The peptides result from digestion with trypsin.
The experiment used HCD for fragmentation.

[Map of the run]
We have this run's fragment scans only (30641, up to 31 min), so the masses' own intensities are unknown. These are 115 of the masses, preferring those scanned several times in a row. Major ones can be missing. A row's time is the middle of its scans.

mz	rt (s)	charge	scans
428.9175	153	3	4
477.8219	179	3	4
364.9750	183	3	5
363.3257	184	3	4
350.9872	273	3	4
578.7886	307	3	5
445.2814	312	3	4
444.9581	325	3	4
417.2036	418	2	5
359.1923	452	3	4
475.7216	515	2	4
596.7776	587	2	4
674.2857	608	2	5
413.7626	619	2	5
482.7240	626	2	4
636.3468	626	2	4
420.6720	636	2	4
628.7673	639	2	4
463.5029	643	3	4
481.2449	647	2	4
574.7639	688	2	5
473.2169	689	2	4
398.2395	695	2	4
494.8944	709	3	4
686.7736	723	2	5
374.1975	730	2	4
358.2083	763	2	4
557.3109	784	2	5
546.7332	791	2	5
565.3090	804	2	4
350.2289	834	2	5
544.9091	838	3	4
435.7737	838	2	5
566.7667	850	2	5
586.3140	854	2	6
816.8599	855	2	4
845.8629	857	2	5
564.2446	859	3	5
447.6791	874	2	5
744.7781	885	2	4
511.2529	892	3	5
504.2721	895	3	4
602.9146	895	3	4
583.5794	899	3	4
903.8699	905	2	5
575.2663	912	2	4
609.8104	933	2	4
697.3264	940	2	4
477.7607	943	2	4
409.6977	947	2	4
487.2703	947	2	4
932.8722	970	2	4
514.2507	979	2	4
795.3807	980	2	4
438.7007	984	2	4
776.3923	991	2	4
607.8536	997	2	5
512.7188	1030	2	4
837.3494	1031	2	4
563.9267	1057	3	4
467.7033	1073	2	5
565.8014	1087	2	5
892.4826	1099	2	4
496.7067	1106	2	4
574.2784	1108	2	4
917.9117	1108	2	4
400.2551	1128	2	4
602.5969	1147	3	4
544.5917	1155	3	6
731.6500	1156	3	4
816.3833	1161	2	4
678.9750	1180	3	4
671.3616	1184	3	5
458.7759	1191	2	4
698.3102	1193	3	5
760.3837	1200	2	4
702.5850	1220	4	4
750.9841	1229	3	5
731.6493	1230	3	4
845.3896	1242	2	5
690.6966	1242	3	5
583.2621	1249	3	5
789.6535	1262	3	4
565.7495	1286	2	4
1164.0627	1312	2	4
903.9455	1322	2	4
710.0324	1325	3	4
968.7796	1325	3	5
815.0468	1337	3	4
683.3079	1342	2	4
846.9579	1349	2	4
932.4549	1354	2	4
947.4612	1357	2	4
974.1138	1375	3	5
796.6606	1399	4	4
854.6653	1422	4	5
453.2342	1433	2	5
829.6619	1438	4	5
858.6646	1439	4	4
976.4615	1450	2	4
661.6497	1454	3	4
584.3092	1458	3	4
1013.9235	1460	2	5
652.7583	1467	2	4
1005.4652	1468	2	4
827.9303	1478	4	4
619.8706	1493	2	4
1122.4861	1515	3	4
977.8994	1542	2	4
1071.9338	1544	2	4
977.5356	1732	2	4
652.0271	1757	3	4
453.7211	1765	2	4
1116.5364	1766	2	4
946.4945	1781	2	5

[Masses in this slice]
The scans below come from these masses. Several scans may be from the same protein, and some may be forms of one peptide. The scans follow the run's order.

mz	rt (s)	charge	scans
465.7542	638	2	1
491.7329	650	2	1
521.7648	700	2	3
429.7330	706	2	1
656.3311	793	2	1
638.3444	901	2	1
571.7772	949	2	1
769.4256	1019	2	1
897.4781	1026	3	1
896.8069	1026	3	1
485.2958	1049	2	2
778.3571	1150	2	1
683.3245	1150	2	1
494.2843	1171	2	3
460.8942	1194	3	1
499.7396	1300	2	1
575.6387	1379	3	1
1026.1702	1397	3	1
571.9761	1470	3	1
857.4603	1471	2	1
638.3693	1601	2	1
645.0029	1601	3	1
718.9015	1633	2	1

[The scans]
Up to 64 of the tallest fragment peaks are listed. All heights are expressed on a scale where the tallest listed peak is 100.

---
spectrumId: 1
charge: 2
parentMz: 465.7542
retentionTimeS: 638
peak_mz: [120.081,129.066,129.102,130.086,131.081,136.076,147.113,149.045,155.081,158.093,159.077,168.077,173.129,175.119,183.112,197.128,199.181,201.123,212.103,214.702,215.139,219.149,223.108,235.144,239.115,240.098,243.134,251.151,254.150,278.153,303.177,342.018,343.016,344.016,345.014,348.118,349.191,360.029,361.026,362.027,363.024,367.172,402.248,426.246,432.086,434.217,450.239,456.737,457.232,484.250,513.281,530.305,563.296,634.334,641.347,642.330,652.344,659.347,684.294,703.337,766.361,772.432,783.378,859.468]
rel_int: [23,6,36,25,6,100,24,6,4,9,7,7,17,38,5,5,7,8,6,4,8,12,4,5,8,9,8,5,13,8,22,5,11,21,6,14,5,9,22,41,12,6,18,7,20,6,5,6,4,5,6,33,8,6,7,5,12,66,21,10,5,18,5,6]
Explained peaks: 131.08 a2, 158.09 y1-NH3, 159.08 b2, 175.12 y1, 254.15 b3-H2O, 303.18 y3, 402.25 y4, 513.28 y5-NH3, 530.31 y5, 659.35 y6, 772.43 y7, 859.47 y8
Candidate: ASIEQVGAR
Est. probability: 99%

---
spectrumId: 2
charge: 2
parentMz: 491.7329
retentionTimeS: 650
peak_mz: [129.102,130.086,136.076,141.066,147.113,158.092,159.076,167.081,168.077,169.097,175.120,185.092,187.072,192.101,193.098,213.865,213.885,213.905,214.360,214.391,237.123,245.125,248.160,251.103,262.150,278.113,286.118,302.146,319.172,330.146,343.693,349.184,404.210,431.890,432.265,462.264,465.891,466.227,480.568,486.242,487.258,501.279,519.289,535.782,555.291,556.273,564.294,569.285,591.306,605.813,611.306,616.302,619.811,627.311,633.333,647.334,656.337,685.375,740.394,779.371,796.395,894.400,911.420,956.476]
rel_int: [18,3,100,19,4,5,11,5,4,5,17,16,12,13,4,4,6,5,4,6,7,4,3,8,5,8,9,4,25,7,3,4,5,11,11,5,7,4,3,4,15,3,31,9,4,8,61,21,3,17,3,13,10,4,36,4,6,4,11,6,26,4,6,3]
Explained peaks: 136.08 immonium Y, 158.09 y1-NH3, 159.08 a2, 175.12 y1, 187.07 b2, 245.13 y2-NH3, 262.15 y2, 278.11 int. YN, 302.15 y3-NH3, 319.17 y3, 501.28 y5-H2O, 519.29 y5, 616.30 y6-NH3, 633.33 y6, 779.37 y7-NH3, 796.40 y7, 894.40 y8-NH3, 911.42 y8
Candidate: ADYNSLGSR
Est. probability: 99%

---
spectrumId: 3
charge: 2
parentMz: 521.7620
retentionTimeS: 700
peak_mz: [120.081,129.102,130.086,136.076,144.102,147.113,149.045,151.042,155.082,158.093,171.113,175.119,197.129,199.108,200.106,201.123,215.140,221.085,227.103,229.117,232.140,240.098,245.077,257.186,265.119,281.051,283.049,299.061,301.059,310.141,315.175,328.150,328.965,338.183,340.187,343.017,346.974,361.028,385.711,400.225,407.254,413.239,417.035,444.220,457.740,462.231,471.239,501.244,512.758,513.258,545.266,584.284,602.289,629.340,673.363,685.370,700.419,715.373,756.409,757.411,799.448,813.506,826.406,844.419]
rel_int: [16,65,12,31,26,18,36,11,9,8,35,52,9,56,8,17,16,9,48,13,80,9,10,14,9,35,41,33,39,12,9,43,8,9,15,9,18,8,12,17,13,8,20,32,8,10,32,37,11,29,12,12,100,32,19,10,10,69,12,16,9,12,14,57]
Explained peaks: 158.09 y1-NH3, 171.11 a2, 175.12 y1, 199.11 b2, 227.10 int. PE, 232.14 y2, 310.14 b3-H2O, 328.15 b3, 340.19 int. PEL, 444.22 y4, 462.23 y9-H2O²⁺, 471.24 y9²⁺, 512.76 p-H2O²⁺, 545.27 y5, 584.28 y6-H2O, 602.29 y6, 715.37 y7, 826.41 y8-H2O, 844.42 y8
Candidate: TPELGTPDGR
Est. probability: 99%

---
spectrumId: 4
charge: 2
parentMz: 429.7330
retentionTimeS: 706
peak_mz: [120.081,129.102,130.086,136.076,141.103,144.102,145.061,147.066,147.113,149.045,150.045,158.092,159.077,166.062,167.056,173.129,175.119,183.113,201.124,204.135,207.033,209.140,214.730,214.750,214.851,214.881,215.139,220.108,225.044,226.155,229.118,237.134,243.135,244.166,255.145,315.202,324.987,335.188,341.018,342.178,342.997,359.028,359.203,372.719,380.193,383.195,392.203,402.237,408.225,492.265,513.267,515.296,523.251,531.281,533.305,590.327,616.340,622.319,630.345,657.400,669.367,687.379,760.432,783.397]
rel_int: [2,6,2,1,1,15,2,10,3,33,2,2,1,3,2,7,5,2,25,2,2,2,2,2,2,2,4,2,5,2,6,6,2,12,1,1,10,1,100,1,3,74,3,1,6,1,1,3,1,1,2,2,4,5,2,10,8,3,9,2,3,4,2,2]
Explained peaks: 129.10 y1-H2O, 130.09 y1-NH3, 147.11 y1, 201.12 a2, 226.16 y2-H2O, 229.12 b2, 244.17 y2, 315.20 y3, 402.24 y4, 513.27 y5-H2O, 531.28 y5, 630.35 y6
Candidate: DLVESAPK
Est. probability: 99%

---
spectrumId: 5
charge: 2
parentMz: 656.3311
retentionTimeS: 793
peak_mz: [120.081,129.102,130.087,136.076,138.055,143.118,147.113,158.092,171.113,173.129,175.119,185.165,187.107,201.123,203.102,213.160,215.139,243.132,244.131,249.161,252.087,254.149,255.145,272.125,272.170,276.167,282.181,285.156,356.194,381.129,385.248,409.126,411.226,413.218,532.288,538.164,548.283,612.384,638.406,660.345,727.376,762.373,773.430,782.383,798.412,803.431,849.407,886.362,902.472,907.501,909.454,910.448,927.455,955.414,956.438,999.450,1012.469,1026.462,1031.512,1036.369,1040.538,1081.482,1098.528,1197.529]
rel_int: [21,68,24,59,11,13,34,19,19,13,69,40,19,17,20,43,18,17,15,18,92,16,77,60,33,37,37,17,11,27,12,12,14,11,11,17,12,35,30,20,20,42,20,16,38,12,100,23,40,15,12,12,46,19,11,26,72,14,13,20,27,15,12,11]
Explained peaks: 136.08 immonium Y, 158.09 y1-NH3, 175.12 y1, 187.11 b2, 282.18 b3-H2O, 762.37 y7, 849.41 y8, 1012.47 y9
Candidate: VSIYSGSSEVQR
Est. probability: 90%

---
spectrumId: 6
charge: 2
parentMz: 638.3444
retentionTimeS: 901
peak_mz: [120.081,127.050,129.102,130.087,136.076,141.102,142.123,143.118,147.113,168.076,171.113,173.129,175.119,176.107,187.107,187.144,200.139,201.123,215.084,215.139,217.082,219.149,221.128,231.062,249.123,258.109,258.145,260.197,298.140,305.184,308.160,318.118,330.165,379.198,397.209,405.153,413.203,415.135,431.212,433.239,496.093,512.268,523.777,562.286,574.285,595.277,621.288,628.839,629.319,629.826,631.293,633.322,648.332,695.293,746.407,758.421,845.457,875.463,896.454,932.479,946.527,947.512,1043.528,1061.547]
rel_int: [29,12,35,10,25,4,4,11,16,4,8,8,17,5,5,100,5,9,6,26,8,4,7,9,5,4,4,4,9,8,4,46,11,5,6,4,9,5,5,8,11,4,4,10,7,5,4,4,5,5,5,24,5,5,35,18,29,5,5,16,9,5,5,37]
Explained peaks: 129.10 y1-H2O, 130.09 y1-NH3, 147.11 y1, 187.14 a2, 200.14 y2-H2O, 201.12 y2-NH3, 215.14 b2, 217.08 int. DT, 258.11 int. EQ, 305.18 y3, 308.16 y6-H2O²⁺, 330.17 b3, 413.20 b4-H2O, 431.21 b4, 433.24 y4, 512.27 b5-H2O, 562.29 y5, 629.83 p-NH3²⁺, 633.32 y6, 746.41 y7, 845.46 y8, 946.53 y9, 1043.53 y10-H2O, 1061.55 y10
Candidate: TIDTVIAEQSAK
Est. probability: 99%

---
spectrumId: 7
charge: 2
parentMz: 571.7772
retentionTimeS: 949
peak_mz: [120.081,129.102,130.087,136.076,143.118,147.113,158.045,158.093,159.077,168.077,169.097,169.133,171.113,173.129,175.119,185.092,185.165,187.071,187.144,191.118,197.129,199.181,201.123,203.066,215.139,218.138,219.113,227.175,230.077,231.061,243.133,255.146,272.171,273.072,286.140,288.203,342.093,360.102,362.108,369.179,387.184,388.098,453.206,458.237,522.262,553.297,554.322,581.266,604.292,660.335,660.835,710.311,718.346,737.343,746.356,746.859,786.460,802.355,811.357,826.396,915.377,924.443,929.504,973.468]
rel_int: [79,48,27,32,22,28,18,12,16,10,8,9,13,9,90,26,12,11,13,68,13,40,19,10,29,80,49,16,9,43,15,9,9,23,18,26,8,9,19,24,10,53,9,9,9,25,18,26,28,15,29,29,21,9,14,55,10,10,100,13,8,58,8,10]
Explained peaks: 120.08 immonium F, 136.08 immonium Y, 158.09 y1-NH3, 175.12 y1, 191.12 a2, 219.11 b2, 453.21 y3, 581.27 y4, 710.31 y5, 811.36 y6, 924.44 y7
Candidate: AFITEQYDR
Est. probability: 99%

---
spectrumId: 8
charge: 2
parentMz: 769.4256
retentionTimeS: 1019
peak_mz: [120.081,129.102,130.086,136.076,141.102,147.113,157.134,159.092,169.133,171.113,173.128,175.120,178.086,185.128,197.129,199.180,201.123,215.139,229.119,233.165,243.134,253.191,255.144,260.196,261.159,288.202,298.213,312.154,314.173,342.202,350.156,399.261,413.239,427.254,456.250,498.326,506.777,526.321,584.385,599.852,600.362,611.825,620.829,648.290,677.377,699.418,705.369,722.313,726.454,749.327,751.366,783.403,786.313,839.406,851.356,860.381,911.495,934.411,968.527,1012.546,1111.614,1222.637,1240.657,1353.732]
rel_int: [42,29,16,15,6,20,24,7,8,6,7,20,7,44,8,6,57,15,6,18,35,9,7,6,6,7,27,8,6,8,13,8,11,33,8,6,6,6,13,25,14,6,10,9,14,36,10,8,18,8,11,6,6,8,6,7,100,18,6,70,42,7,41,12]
Explained peaks: 129.10 y1-H2O, 130.09 y1-NH3, 147.11 y1, 157.13 a2, 173.13 int. VT-CO, 185.13 b2, 201.12 int. VT, 215.14 int. IE-CO, 229.12 int. EV, 243.13 int. IE, 260.20 y2, 298.21 b3, 342.20 int. IEV, 399.26 a4, 427.25 b4, 456.25 y8²⁺, 498.33 a5, 506.78 y9²⁺, 526.32 b5, 584.39 y5, 611.83 y11-H2O²⁺, 620.83 y11²⁺, 677.38 y12²⁺, 699.42 y6, 911.50 y8, 1012.55 y9, 1111.61 y10, 1222.64 y11-H2O, 1240.66 y11, 1353.73 y12
Candidate: ALIEVTPDDRPALK
Est. probability: 90%

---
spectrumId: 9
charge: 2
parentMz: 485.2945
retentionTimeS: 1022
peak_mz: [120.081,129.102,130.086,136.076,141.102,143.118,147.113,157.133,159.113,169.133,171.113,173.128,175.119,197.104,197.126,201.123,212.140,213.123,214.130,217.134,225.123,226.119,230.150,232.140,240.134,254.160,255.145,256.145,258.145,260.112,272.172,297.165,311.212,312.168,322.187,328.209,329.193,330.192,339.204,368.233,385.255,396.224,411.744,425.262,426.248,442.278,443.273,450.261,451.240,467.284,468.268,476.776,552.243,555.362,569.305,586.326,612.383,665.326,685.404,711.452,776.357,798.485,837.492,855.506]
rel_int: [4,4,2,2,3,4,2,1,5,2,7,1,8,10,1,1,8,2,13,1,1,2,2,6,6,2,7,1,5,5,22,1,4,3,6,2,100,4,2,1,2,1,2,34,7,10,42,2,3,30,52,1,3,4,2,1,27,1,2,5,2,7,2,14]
Explained peaks: 143.12 a2, 171.11 b2, 175.12 y1, 230.15 a3, 240.13 b3-H2O, 254.16 y2-H2O, 255.15 y2-NH3, 258.15 b3, 272.17 y2, 312.17 y3-NH3, 329.19 y3, 339.20 b4-H2O, 396.22 b5-H2O, 442.28 y4, 555.36 y5, 612.38 y6, 711.45 y7, 798.49 y8, 837.49 y9-H2O, 855.51 y9
Candidate: LGSVGIIGPR with an M+1 precursor
Est. probability: 90%

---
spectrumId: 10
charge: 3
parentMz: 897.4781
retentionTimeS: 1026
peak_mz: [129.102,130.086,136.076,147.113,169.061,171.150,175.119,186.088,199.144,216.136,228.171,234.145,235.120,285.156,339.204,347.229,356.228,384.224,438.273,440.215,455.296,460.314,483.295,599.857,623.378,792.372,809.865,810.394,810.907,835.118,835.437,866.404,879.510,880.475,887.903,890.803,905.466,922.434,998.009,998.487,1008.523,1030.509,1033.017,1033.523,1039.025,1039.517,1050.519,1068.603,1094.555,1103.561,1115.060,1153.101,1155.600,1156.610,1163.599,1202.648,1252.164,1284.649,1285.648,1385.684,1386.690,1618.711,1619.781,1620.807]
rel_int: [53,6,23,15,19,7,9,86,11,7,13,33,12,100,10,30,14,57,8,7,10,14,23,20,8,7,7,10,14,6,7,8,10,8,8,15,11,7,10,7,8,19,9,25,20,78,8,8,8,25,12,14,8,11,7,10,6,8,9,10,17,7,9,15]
Explained peaks: 129.10 y1-H2O, 130.09 y1-NH3, 136.08 immonium Y, 147.11 y1, 169.06 b2-NH3, 171.15 int. VV-CO, 186.09 b2, 199.14 int. VV, 216.14 y2-H2O, 228.17 int. VK, 234.15 y2, 235.12 int. PH, 285.16 b3, 339.20 y6-NH3²⁺, 347.23 y3, 384.22 b4, 460.31 y4, 483.30 b5, 623.38 y5, 810.91 y14²⁺, 835.12 y23³⁺, 880.48 y8, 890.80 p-H2O³⁺, 998.01 b19²⁺, 1030.51 y19-H2O²⁺, 1033.52 b20²⁺, 1039.52 y19²⁺, 1068.60 b11, 1094.56 y20-H2O²⁺, 1103.56 y20²⁺, 1115.06 b21²⁺, 1153.10 y21²⁺, 1156.61 y10, 1202.65 y22²⁺, 1252.16 y23²⁺, 1285.65 y11, 1386.69 y12, 1620.81 y14
Candidate: GQVVVKPGTTTPHTEFEGQ[Deamidated]AYILSK with an M+2 precursor
Est. probability: 50%
Could also be: GQVVVKPGTTTPHTEFEGQAYILSK with an M+3 precursor, probability 35%
A deamidated peptide is hard to tell from a heavier isotope of the unmodified one.

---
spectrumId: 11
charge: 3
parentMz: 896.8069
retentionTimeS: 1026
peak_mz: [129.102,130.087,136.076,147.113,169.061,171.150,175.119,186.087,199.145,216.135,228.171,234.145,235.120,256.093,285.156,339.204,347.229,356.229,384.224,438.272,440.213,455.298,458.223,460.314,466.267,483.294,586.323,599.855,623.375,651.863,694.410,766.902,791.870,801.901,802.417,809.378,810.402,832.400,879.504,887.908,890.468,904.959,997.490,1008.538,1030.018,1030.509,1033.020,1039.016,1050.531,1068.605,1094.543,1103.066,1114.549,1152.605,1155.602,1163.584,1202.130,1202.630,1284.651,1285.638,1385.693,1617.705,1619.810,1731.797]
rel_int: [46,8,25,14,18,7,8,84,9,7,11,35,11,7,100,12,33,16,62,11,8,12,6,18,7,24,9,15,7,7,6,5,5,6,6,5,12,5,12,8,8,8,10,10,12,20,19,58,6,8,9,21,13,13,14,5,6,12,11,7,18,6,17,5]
Explained peaks: 129.10 y1-H2O, 130.09 y1-NH3, 136.08 immonium Y, 147.11 y1, 169.06 b2-NH3, 171.15 int. VV-CO, 186.09 b2, 199.15 int. VV, 216.14 y2-H2O, 228.17 int. VK, 234.15 y2, 235.12 int. PH, 285.16 b3, 347.23 y3, 356.23 a4, 384.22 b4, 455.30 a5, 458.22 int. PGTTT, 460.31 y4, 466.27 b5-NH3, 483.29 b5, 623.38 y5, 651.86 b13²⁺, 694.41 y6, 766.90 b15²⁺, 801.90 y14-NH3²⁺, 810.40 y14²⁺, 879.50 y8, 890.47 p-H2O³⁺, 904.96 b17²⁺, 997.49 b19²⁺, 1008.54 y9, 1030.02 y19-H2O²⁺, 1030.51 y19-NH3²⁺, 1033.02 b20²⁺, 1039.02 y19²⁺, 1068.61 b11, 1094.54 y20-NH3²⁺, 1103.07 y20²⁺, 1114.55 b21²⁺, 1152.61 y21²⁺, 1155.60 y10, 1202.13 y22²⁺, 1202.63 y22²⁺+i, 1284.65 y11, 1385.69 y12, 1619.81 y14
Candidate: GQVVVKPGTTTPHTEFEGQAYILSK with an M+1 precursor
Est. probability: 99%

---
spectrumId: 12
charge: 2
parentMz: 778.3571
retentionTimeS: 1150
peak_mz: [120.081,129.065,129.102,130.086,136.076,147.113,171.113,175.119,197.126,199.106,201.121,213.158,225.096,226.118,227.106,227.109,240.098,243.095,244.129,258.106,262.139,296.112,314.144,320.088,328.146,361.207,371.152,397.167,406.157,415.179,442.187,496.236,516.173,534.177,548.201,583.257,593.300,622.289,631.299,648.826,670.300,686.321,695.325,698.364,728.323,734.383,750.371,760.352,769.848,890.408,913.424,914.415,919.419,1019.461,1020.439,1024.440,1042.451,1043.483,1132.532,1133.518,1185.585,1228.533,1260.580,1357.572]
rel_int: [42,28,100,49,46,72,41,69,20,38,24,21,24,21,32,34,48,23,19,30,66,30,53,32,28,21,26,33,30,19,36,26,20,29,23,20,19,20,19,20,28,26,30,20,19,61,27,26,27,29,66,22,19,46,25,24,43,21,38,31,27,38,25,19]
Explained peaks: 171.11 a2, 199.11 b2, 227.11 y2, 314.14 y3, 328.15 b3, 397.17 b4-H2O, 415.18 b4, 496.24 b5-H2O, 670.30 y12-H2O²⁺, 1024.44 y9-H2O, 1042.45 y9
Candidate: TPESVEGWDQISHA
Est. probability: 99%

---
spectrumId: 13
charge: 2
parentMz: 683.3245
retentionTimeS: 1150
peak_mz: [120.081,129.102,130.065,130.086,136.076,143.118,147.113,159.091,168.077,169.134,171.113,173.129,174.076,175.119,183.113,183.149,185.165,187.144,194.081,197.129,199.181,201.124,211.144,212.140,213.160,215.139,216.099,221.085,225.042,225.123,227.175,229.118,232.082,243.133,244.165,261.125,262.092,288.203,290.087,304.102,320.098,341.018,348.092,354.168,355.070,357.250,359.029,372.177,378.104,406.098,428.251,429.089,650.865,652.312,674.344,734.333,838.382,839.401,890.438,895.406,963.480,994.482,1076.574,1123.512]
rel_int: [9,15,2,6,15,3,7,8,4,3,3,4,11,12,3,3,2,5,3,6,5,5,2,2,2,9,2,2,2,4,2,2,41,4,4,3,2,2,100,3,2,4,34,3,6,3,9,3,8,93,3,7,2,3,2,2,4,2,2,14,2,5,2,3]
Explained peaks: 136.08 immonium Y, 159.09 immonium W, 175.12 y1, 215.14 a2, 225.12 b2-H2O, 243.13 b2, 354.17 b3-H2O, 372.18 b3, 652.31 y4, 838.38 y6, 895.41 y7, 994.48 y8, 1123.51 y9
Candidate: ELEVGGEYQWR
Est. probability: 99%

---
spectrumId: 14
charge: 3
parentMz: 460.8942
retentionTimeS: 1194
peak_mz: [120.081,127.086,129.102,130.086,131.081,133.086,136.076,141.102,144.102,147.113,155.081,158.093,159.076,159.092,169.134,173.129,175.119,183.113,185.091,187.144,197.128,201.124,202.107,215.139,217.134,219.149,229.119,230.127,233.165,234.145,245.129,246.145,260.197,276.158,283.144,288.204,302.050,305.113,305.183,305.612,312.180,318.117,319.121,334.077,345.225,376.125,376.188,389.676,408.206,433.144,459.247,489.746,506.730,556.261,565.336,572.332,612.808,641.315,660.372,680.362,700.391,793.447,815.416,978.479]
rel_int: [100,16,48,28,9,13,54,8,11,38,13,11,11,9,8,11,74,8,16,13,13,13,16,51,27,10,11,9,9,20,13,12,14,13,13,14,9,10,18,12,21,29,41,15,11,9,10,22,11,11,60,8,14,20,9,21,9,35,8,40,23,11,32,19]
Explained peaks: 120.08 immonium F, 131.08 a2, 136.08 immonium Y, 158.09 y1-NH3, 159.08 b2, 175.12 y1, 230.13 y3²⁺, 312.18 y2, 408.21 y10³⁺, 459.25 y3, 489.75 y8²⁺, 572.33 y4, 700.39 y6, 815.42 y7, 978.48 y8
Candidate: TGPFYDGAIFHR
Est. probability: 99%

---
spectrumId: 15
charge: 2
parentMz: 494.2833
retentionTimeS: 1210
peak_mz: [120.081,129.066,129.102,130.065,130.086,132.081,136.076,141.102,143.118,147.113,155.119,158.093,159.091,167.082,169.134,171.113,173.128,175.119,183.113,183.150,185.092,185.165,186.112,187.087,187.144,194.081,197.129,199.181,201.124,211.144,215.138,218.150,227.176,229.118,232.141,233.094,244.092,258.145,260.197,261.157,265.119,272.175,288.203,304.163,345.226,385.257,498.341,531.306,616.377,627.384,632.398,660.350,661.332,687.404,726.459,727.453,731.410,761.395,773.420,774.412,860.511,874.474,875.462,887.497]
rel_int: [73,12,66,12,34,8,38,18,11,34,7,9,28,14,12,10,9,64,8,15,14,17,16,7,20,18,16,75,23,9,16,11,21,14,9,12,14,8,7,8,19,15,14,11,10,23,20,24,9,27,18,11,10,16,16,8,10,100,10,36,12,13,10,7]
Explained peaks: 158.09 y1-NH3, 159.09 immonium W, 175.12 y1, 199.18 a2, 227.18 b2, 232.14 y2, 345.23 y3, 531.31 y4, 660.35 y5, 761.40 y6, 874.47 y7
Candidate: IITEWIGR
Est. probability: 99%

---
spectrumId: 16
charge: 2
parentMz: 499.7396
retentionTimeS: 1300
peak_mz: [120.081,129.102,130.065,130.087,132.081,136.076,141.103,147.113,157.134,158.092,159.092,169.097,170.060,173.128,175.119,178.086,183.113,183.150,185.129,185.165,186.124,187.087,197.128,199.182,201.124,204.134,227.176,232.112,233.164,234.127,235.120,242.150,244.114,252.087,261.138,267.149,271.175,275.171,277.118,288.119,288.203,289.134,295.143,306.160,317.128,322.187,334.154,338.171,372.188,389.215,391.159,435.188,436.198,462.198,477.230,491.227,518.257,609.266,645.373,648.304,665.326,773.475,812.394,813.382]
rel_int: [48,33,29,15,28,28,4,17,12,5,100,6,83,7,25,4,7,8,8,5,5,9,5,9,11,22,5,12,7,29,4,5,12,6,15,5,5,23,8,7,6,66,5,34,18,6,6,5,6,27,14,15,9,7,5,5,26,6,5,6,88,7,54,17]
Explained peaks: 120.08 immonium F, 129.10 y1-H2O, 130.09 y1-NH3, 147.11 y1, 159.09 immonium W, 186.12 y2-H2O, 204.13 y2, 267.15 int. FF-CO, 275.17 y3, 277.12 int. FE, 295.14 int. FF, 306.16 a2, 334.15 b2, 372.19 y4-NH3, 389.22 y4, 391.16 int. FEN, 462.20 int. FENA, 491.23 p-NH3²⁺, 518.26 y5, 648.30 y6-NH3, 665.33 y6, 812.39 y7
Candidate: WFFENAGK
Est. probability: 99%

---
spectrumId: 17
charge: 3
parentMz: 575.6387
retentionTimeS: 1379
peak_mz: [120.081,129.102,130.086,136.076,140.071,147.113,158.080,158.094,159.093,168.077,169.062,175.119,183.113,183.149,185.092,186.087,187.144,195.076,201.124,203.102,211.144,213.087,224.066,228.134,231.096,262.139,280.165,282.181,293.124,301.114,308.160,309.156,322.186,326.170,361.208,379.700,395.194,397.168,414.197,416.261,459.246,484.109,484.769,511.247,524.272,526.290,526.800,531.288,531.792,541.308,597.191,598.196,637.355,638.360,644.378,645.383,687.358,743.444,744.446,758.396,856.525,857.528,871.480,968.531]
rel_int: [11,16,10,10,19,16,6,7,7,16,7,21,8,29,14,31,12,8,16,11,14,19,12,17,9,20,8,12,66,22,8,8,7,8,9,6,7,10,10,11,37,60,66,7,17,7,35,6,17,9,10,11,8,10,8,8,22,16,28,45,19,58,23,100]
Explained peaks: 120.08 immonium F, 158.09 y1-NH3, 175.12 y1, 203.10 a2, 213.09 b2-H2O, 231.10 b2, 282.18 int. PLA, 301.11 int. NAD, 322.19 y2, 326.17 b3-H2O, 379.70 y6²⁺, 414.20 int. LNAD, 459.25 y3, 484.77 y8²⁺, 511.25 b5-H2O, 541.31 y9²⁺, 687.36 y5, 758.40 y6, 871.48 y7, 968.53 y8
Candidate: ETLNADIPLAIDHFR
Est. probability: 99%

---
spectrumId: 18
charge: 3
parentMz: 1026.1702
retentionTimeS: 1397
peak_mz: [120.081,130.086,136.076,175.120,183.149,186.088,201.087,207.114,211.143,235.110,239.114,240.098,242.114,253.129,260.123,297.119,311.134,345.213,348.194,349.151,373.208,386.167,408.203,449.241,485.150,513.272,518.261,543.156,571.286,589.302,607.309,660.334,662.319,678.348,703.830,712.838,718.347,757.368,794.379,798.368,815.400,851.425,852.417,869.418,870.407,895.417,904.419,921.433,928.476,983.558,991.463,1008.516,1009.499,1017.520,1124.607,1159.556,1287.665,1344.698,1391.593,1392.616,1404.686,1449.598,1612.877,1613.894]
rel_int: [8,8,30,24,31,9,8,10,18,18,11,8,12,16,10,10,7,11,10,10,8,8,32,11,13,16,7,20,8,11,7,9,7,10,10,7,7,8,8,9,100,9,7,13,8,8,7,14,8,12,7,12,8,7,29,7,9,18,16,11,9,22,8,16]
Explained peaks: 120.08 immonium F, 136.08 immonium Y, 175.12 y1, 183.15 int. PL-CO, 186.09 int. AN, 201.09 int. AE, 207.11 a2, 211.14 int. PL, 235.11 b2, 242.11 int. TSA-H2O, 260.12 int. TSA, 348.19 b3, 349.15 int. QGY, 373.21 int. LTSA, 386.17 int. AANE, 408.20 y7²⁺, 449.24 b4, 513.27 y9²⁺, 518.26 b5-H2O, 589.30 b6-H2O, 607.31 b6, 660.33 b7-H2O, 678.35 b7, 798.37 y7-NH3, 815.40 y7, 904.42 b9-NH3, 921.43 b9, 928.48 y8, 1008.52 y9-NH3, 1124.61 y10, 1159.56 b12-H2O, 1287.67 y11, 1344.70 y12, 1404.69 b14
Candidate: SFLTSAANEGQANLAEQGYVPLP[Oxidation]ANVQDR
Est. probability: 30%
Could also be: anything else, probability 70%

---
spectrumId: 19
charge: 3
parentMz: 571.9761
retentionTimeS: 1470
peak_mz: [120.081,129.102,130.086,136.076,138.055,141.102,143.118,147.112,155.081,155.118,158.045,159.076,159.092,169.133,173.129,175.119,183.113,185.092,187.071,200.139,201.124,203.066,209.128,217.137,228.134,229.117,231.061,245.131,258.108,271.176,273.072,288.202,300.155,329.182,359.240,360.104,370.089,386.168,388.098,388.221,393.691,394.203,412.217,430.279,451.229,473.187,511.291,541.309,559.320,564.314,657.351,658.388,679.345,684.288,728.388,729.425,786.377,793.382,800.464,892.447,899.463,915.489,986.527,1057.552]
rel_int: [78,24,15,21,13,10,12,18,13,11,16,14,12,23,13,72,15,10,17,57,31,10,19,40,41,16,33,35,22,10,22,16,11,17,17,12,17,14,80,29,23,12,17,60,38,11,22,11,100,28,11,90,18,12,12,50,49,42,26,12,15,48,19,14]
Explained peaks: 159.08 int. AD-CO, 173.13 int. TV-CO, 175.12 y1, 183.11 int. TV-H2O, 187.07 int. AD, 200.14 a2, 201.12 int. TV, 228.13 b2, 229.12 int. VE, 258.11 int. AAD, 271.18 y2-NH3, 288.20 y2, 300.16 int. AVE, 329.18 b3, 359.24 y3, 386.17 int. QAAD, 412.22 b4-H2O, 430.28 y4, 511.29 b5-H2O, 541.31 y5-H2O, 559.32 y5, 657.35 b6, 658.39 y6, 728.39 b7, 729.43 y7, 800.46 y8, 915.49 y9, 986.53 y10
Candidate: NLTTVQAADAAVEAAIR
Est. probability: 99%

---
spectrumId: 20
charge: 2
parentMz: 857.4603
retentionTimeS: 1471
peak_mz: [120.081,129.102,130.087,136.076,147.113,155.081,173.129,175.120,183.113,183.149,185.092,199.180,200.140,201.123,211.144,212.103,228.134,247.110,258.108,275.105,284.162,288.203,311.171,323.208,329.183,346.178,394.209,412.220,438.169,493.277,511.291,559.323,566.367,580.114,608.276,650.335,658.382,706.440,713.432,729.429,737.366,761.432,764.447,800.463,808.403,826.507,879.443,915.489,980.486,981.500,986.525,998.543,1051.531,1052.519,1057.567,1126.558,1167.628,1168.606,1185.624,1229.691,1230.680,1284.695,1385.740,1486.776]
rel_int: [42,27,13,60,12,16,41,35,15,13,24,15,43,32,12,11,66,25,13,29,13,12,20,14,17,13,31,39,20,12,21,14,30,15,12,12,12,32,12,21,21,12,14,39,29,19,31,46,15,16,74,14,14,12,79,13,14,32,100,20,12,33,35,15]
The same neutral mass as scan 19, at another charge and at about the same time. The peaks in common include that scan's y1, y2, y5, y6, y7, y8, y9 and y10.
Explained peaks: 173.13 int. TV-CO, 175.12 y1, 183.11 int. TV-H2O, 200.14 a2, 201.12 int. TV, 228.13 b2, 258.11 int. AAD, 288.20 y2, 311.17 b3-H2O, 329.18 b3, 412.22 b4-H2O, 511.29 b5-H2O, 559.32 y5, 658.38 y6, 729.43 y7, 800.46 y8, 915.49 y9, 986.53 y10, 1057.57 y11, 1167.63 y12-H2O, 1168.61 y12-NH3, 1185.62 y12, 1284.70 y13, 1385.74 y14, 1486.78 y15
Candidate: NLTTVQAADAAVEAAIR
Est. probability: 99%

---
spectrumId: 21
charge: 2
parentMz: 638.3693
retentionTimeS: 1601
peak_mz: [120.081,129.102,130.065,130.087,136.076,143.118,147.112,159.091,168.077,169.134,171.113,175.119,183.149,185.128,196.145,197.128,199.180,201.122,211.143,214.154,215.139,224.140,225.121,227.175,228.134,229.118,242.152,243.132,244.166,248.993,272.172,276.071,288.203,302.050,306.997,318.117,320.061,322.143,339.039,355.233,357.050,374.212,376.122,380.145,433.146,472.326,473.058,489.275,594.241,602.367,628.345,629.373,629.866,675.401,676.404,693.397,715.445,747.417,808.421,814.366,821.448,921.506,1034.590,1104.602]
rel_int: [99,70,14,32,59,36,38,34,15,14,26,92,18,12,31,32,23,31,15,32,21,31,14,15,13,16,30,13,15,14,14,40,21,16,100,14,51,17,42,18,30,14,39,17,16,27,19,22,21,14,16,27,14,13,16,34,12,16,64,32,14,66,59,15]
Explained peaks: 136.08 immonium Y, 175.12 y1, 214.15 a2, 224.14 b2-H2O, 225.12 b2-NH3, 242.15 b2, 355.23 b3, 693.40 y5, 808.42 y6, 921.51 y7, 1034.59 y8
Candidate: QLIIDELLYR
Est. probability: 98%

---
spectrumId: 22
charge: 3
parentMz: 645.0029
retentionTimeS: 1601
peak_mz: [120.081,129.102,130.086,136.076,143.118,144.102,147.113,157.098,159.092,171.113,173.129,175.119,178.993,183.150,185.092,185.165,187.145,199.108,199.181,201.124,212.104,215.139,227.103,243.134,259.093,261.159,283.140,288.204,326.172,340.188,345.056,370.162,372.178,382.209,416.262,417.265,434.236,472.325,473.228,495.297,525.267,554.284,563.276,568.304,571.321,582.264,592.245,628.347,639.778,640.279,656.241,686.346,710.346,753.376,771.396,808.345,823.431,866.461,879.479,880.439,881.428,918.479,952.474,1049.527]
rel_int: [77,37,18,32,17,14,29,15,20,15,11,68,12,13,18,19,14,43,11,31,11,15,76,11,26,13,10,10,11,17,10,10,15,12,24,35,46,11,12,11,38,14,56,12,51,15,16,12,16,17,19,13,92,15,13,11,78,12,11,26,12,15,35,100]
Explained peaks: 120.08 immonium F, 143.12 a2, 171.11 b2, 175.12 y1, 187.15 int. TI-CO, 199.11 int. PE-CO, 215.14 int. TI, 227.10 int. PE, 243.13 int. IE, 259.09 int. EE, 261.16 int. LF, 340.19 int. EIP, 372.18 int. IEE, 382.21 b4-H2O, 434.24 y4, 473.23 int. TIEE, 495.30 b5-H2O, 525.27 y9²⁺, 563.28 y5, 710.35 y6, 753.38 b7-H2O, 823.43 y7, 866.46 b8-H2O, 952.47 y8, 1049.53 y9
Candidate: VAQTIEEIPELFESATR
Est. probability: 99%

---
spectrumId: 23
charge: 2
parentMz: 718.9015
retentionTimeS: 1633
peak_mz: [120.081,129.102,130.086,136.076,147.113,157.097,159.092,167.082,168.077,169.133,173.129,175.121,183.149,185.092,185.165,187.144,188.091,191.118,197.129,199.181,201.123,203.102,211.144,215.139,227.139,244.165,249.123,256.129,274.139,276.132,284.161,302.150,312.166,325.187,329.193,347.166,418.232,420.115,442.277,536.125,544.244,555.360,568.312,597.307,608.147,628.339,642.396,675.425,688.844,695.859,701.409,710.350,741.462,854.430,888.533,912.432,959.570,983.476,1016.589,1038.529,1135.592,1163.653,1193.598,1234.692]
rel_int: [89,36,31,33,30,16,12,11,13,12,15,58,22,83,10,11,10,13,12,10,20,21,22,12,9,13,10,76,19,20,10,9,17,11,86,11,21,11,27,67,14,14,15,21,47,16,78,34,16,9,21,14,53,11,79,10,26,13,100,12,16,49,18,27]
Explained peaks: 120.08 immonium F, 173.13 int. SL-CO, 175.12 y1, 183.15 int. LP-CO, 185.09 b2-H2O, 201.12 int. SL, 203.10 b2, 211.14 int. LP, 256.13 b3-H2O, 274.14 b3, 276.13 int. AFG, 312.17 y3-NH3, 329.19 y3, 442.28 y4, 555.36 y5, 642.40 y6, 741.46 y7, 888.53 y8, 959.57 y9, 1016.59 y10, 1163.65 y11, 1234.69 y12
Candidate: TTAFGAFVSLLPGR
Est. probability: 99%

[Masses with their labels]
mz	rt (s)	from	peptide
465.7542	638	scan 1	ASIEQVGAR
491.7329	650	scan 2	ADYNSLGSR
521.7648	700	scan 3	TPELGTPDGR
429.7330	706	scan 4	DLVESAPK
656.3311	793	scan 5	VSIYSGSSEVQR
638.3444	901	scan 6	TIDTVIAEQSAK
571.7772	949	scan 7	AFITEQYDR
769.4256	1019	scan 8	ALIEVTPDDRPALK
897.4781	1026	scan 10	GQVVVKPGTTTPHTEFEGQ[Deamidated]AYILSK with an M+2 precursor (uncertain)
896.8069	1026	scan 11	GQVVVKPGTTTPHTEFEGQAYILSK with an M+1 precursor
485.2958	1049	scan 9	LGSVGIIGPR with an M+1 precursor
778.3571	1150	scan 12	TPESVEGWDQISHA
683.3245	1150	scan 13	ELEVGGEYQWR
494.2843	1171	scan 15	IITEWIGR
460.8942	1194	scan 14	TGPFYDGAIFHR
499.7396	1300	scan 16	WFFENAGK
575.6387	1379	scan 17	ETLNADIPLAIDHFR
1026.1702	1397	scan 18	SFLTSAANEGQANLAEQGYVPLP[Oxidation]ANVQDR (only a guess)
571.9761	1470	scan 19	NLTTVQAADAAVEAAIR
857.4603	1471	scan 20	NLTTVQAADAAVEAAIR
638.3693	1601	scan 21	QLIIDELLYR
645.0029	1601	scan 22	VAQTIEEIPELFESATR
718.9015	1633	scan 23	TTAFGAFVSLLPGR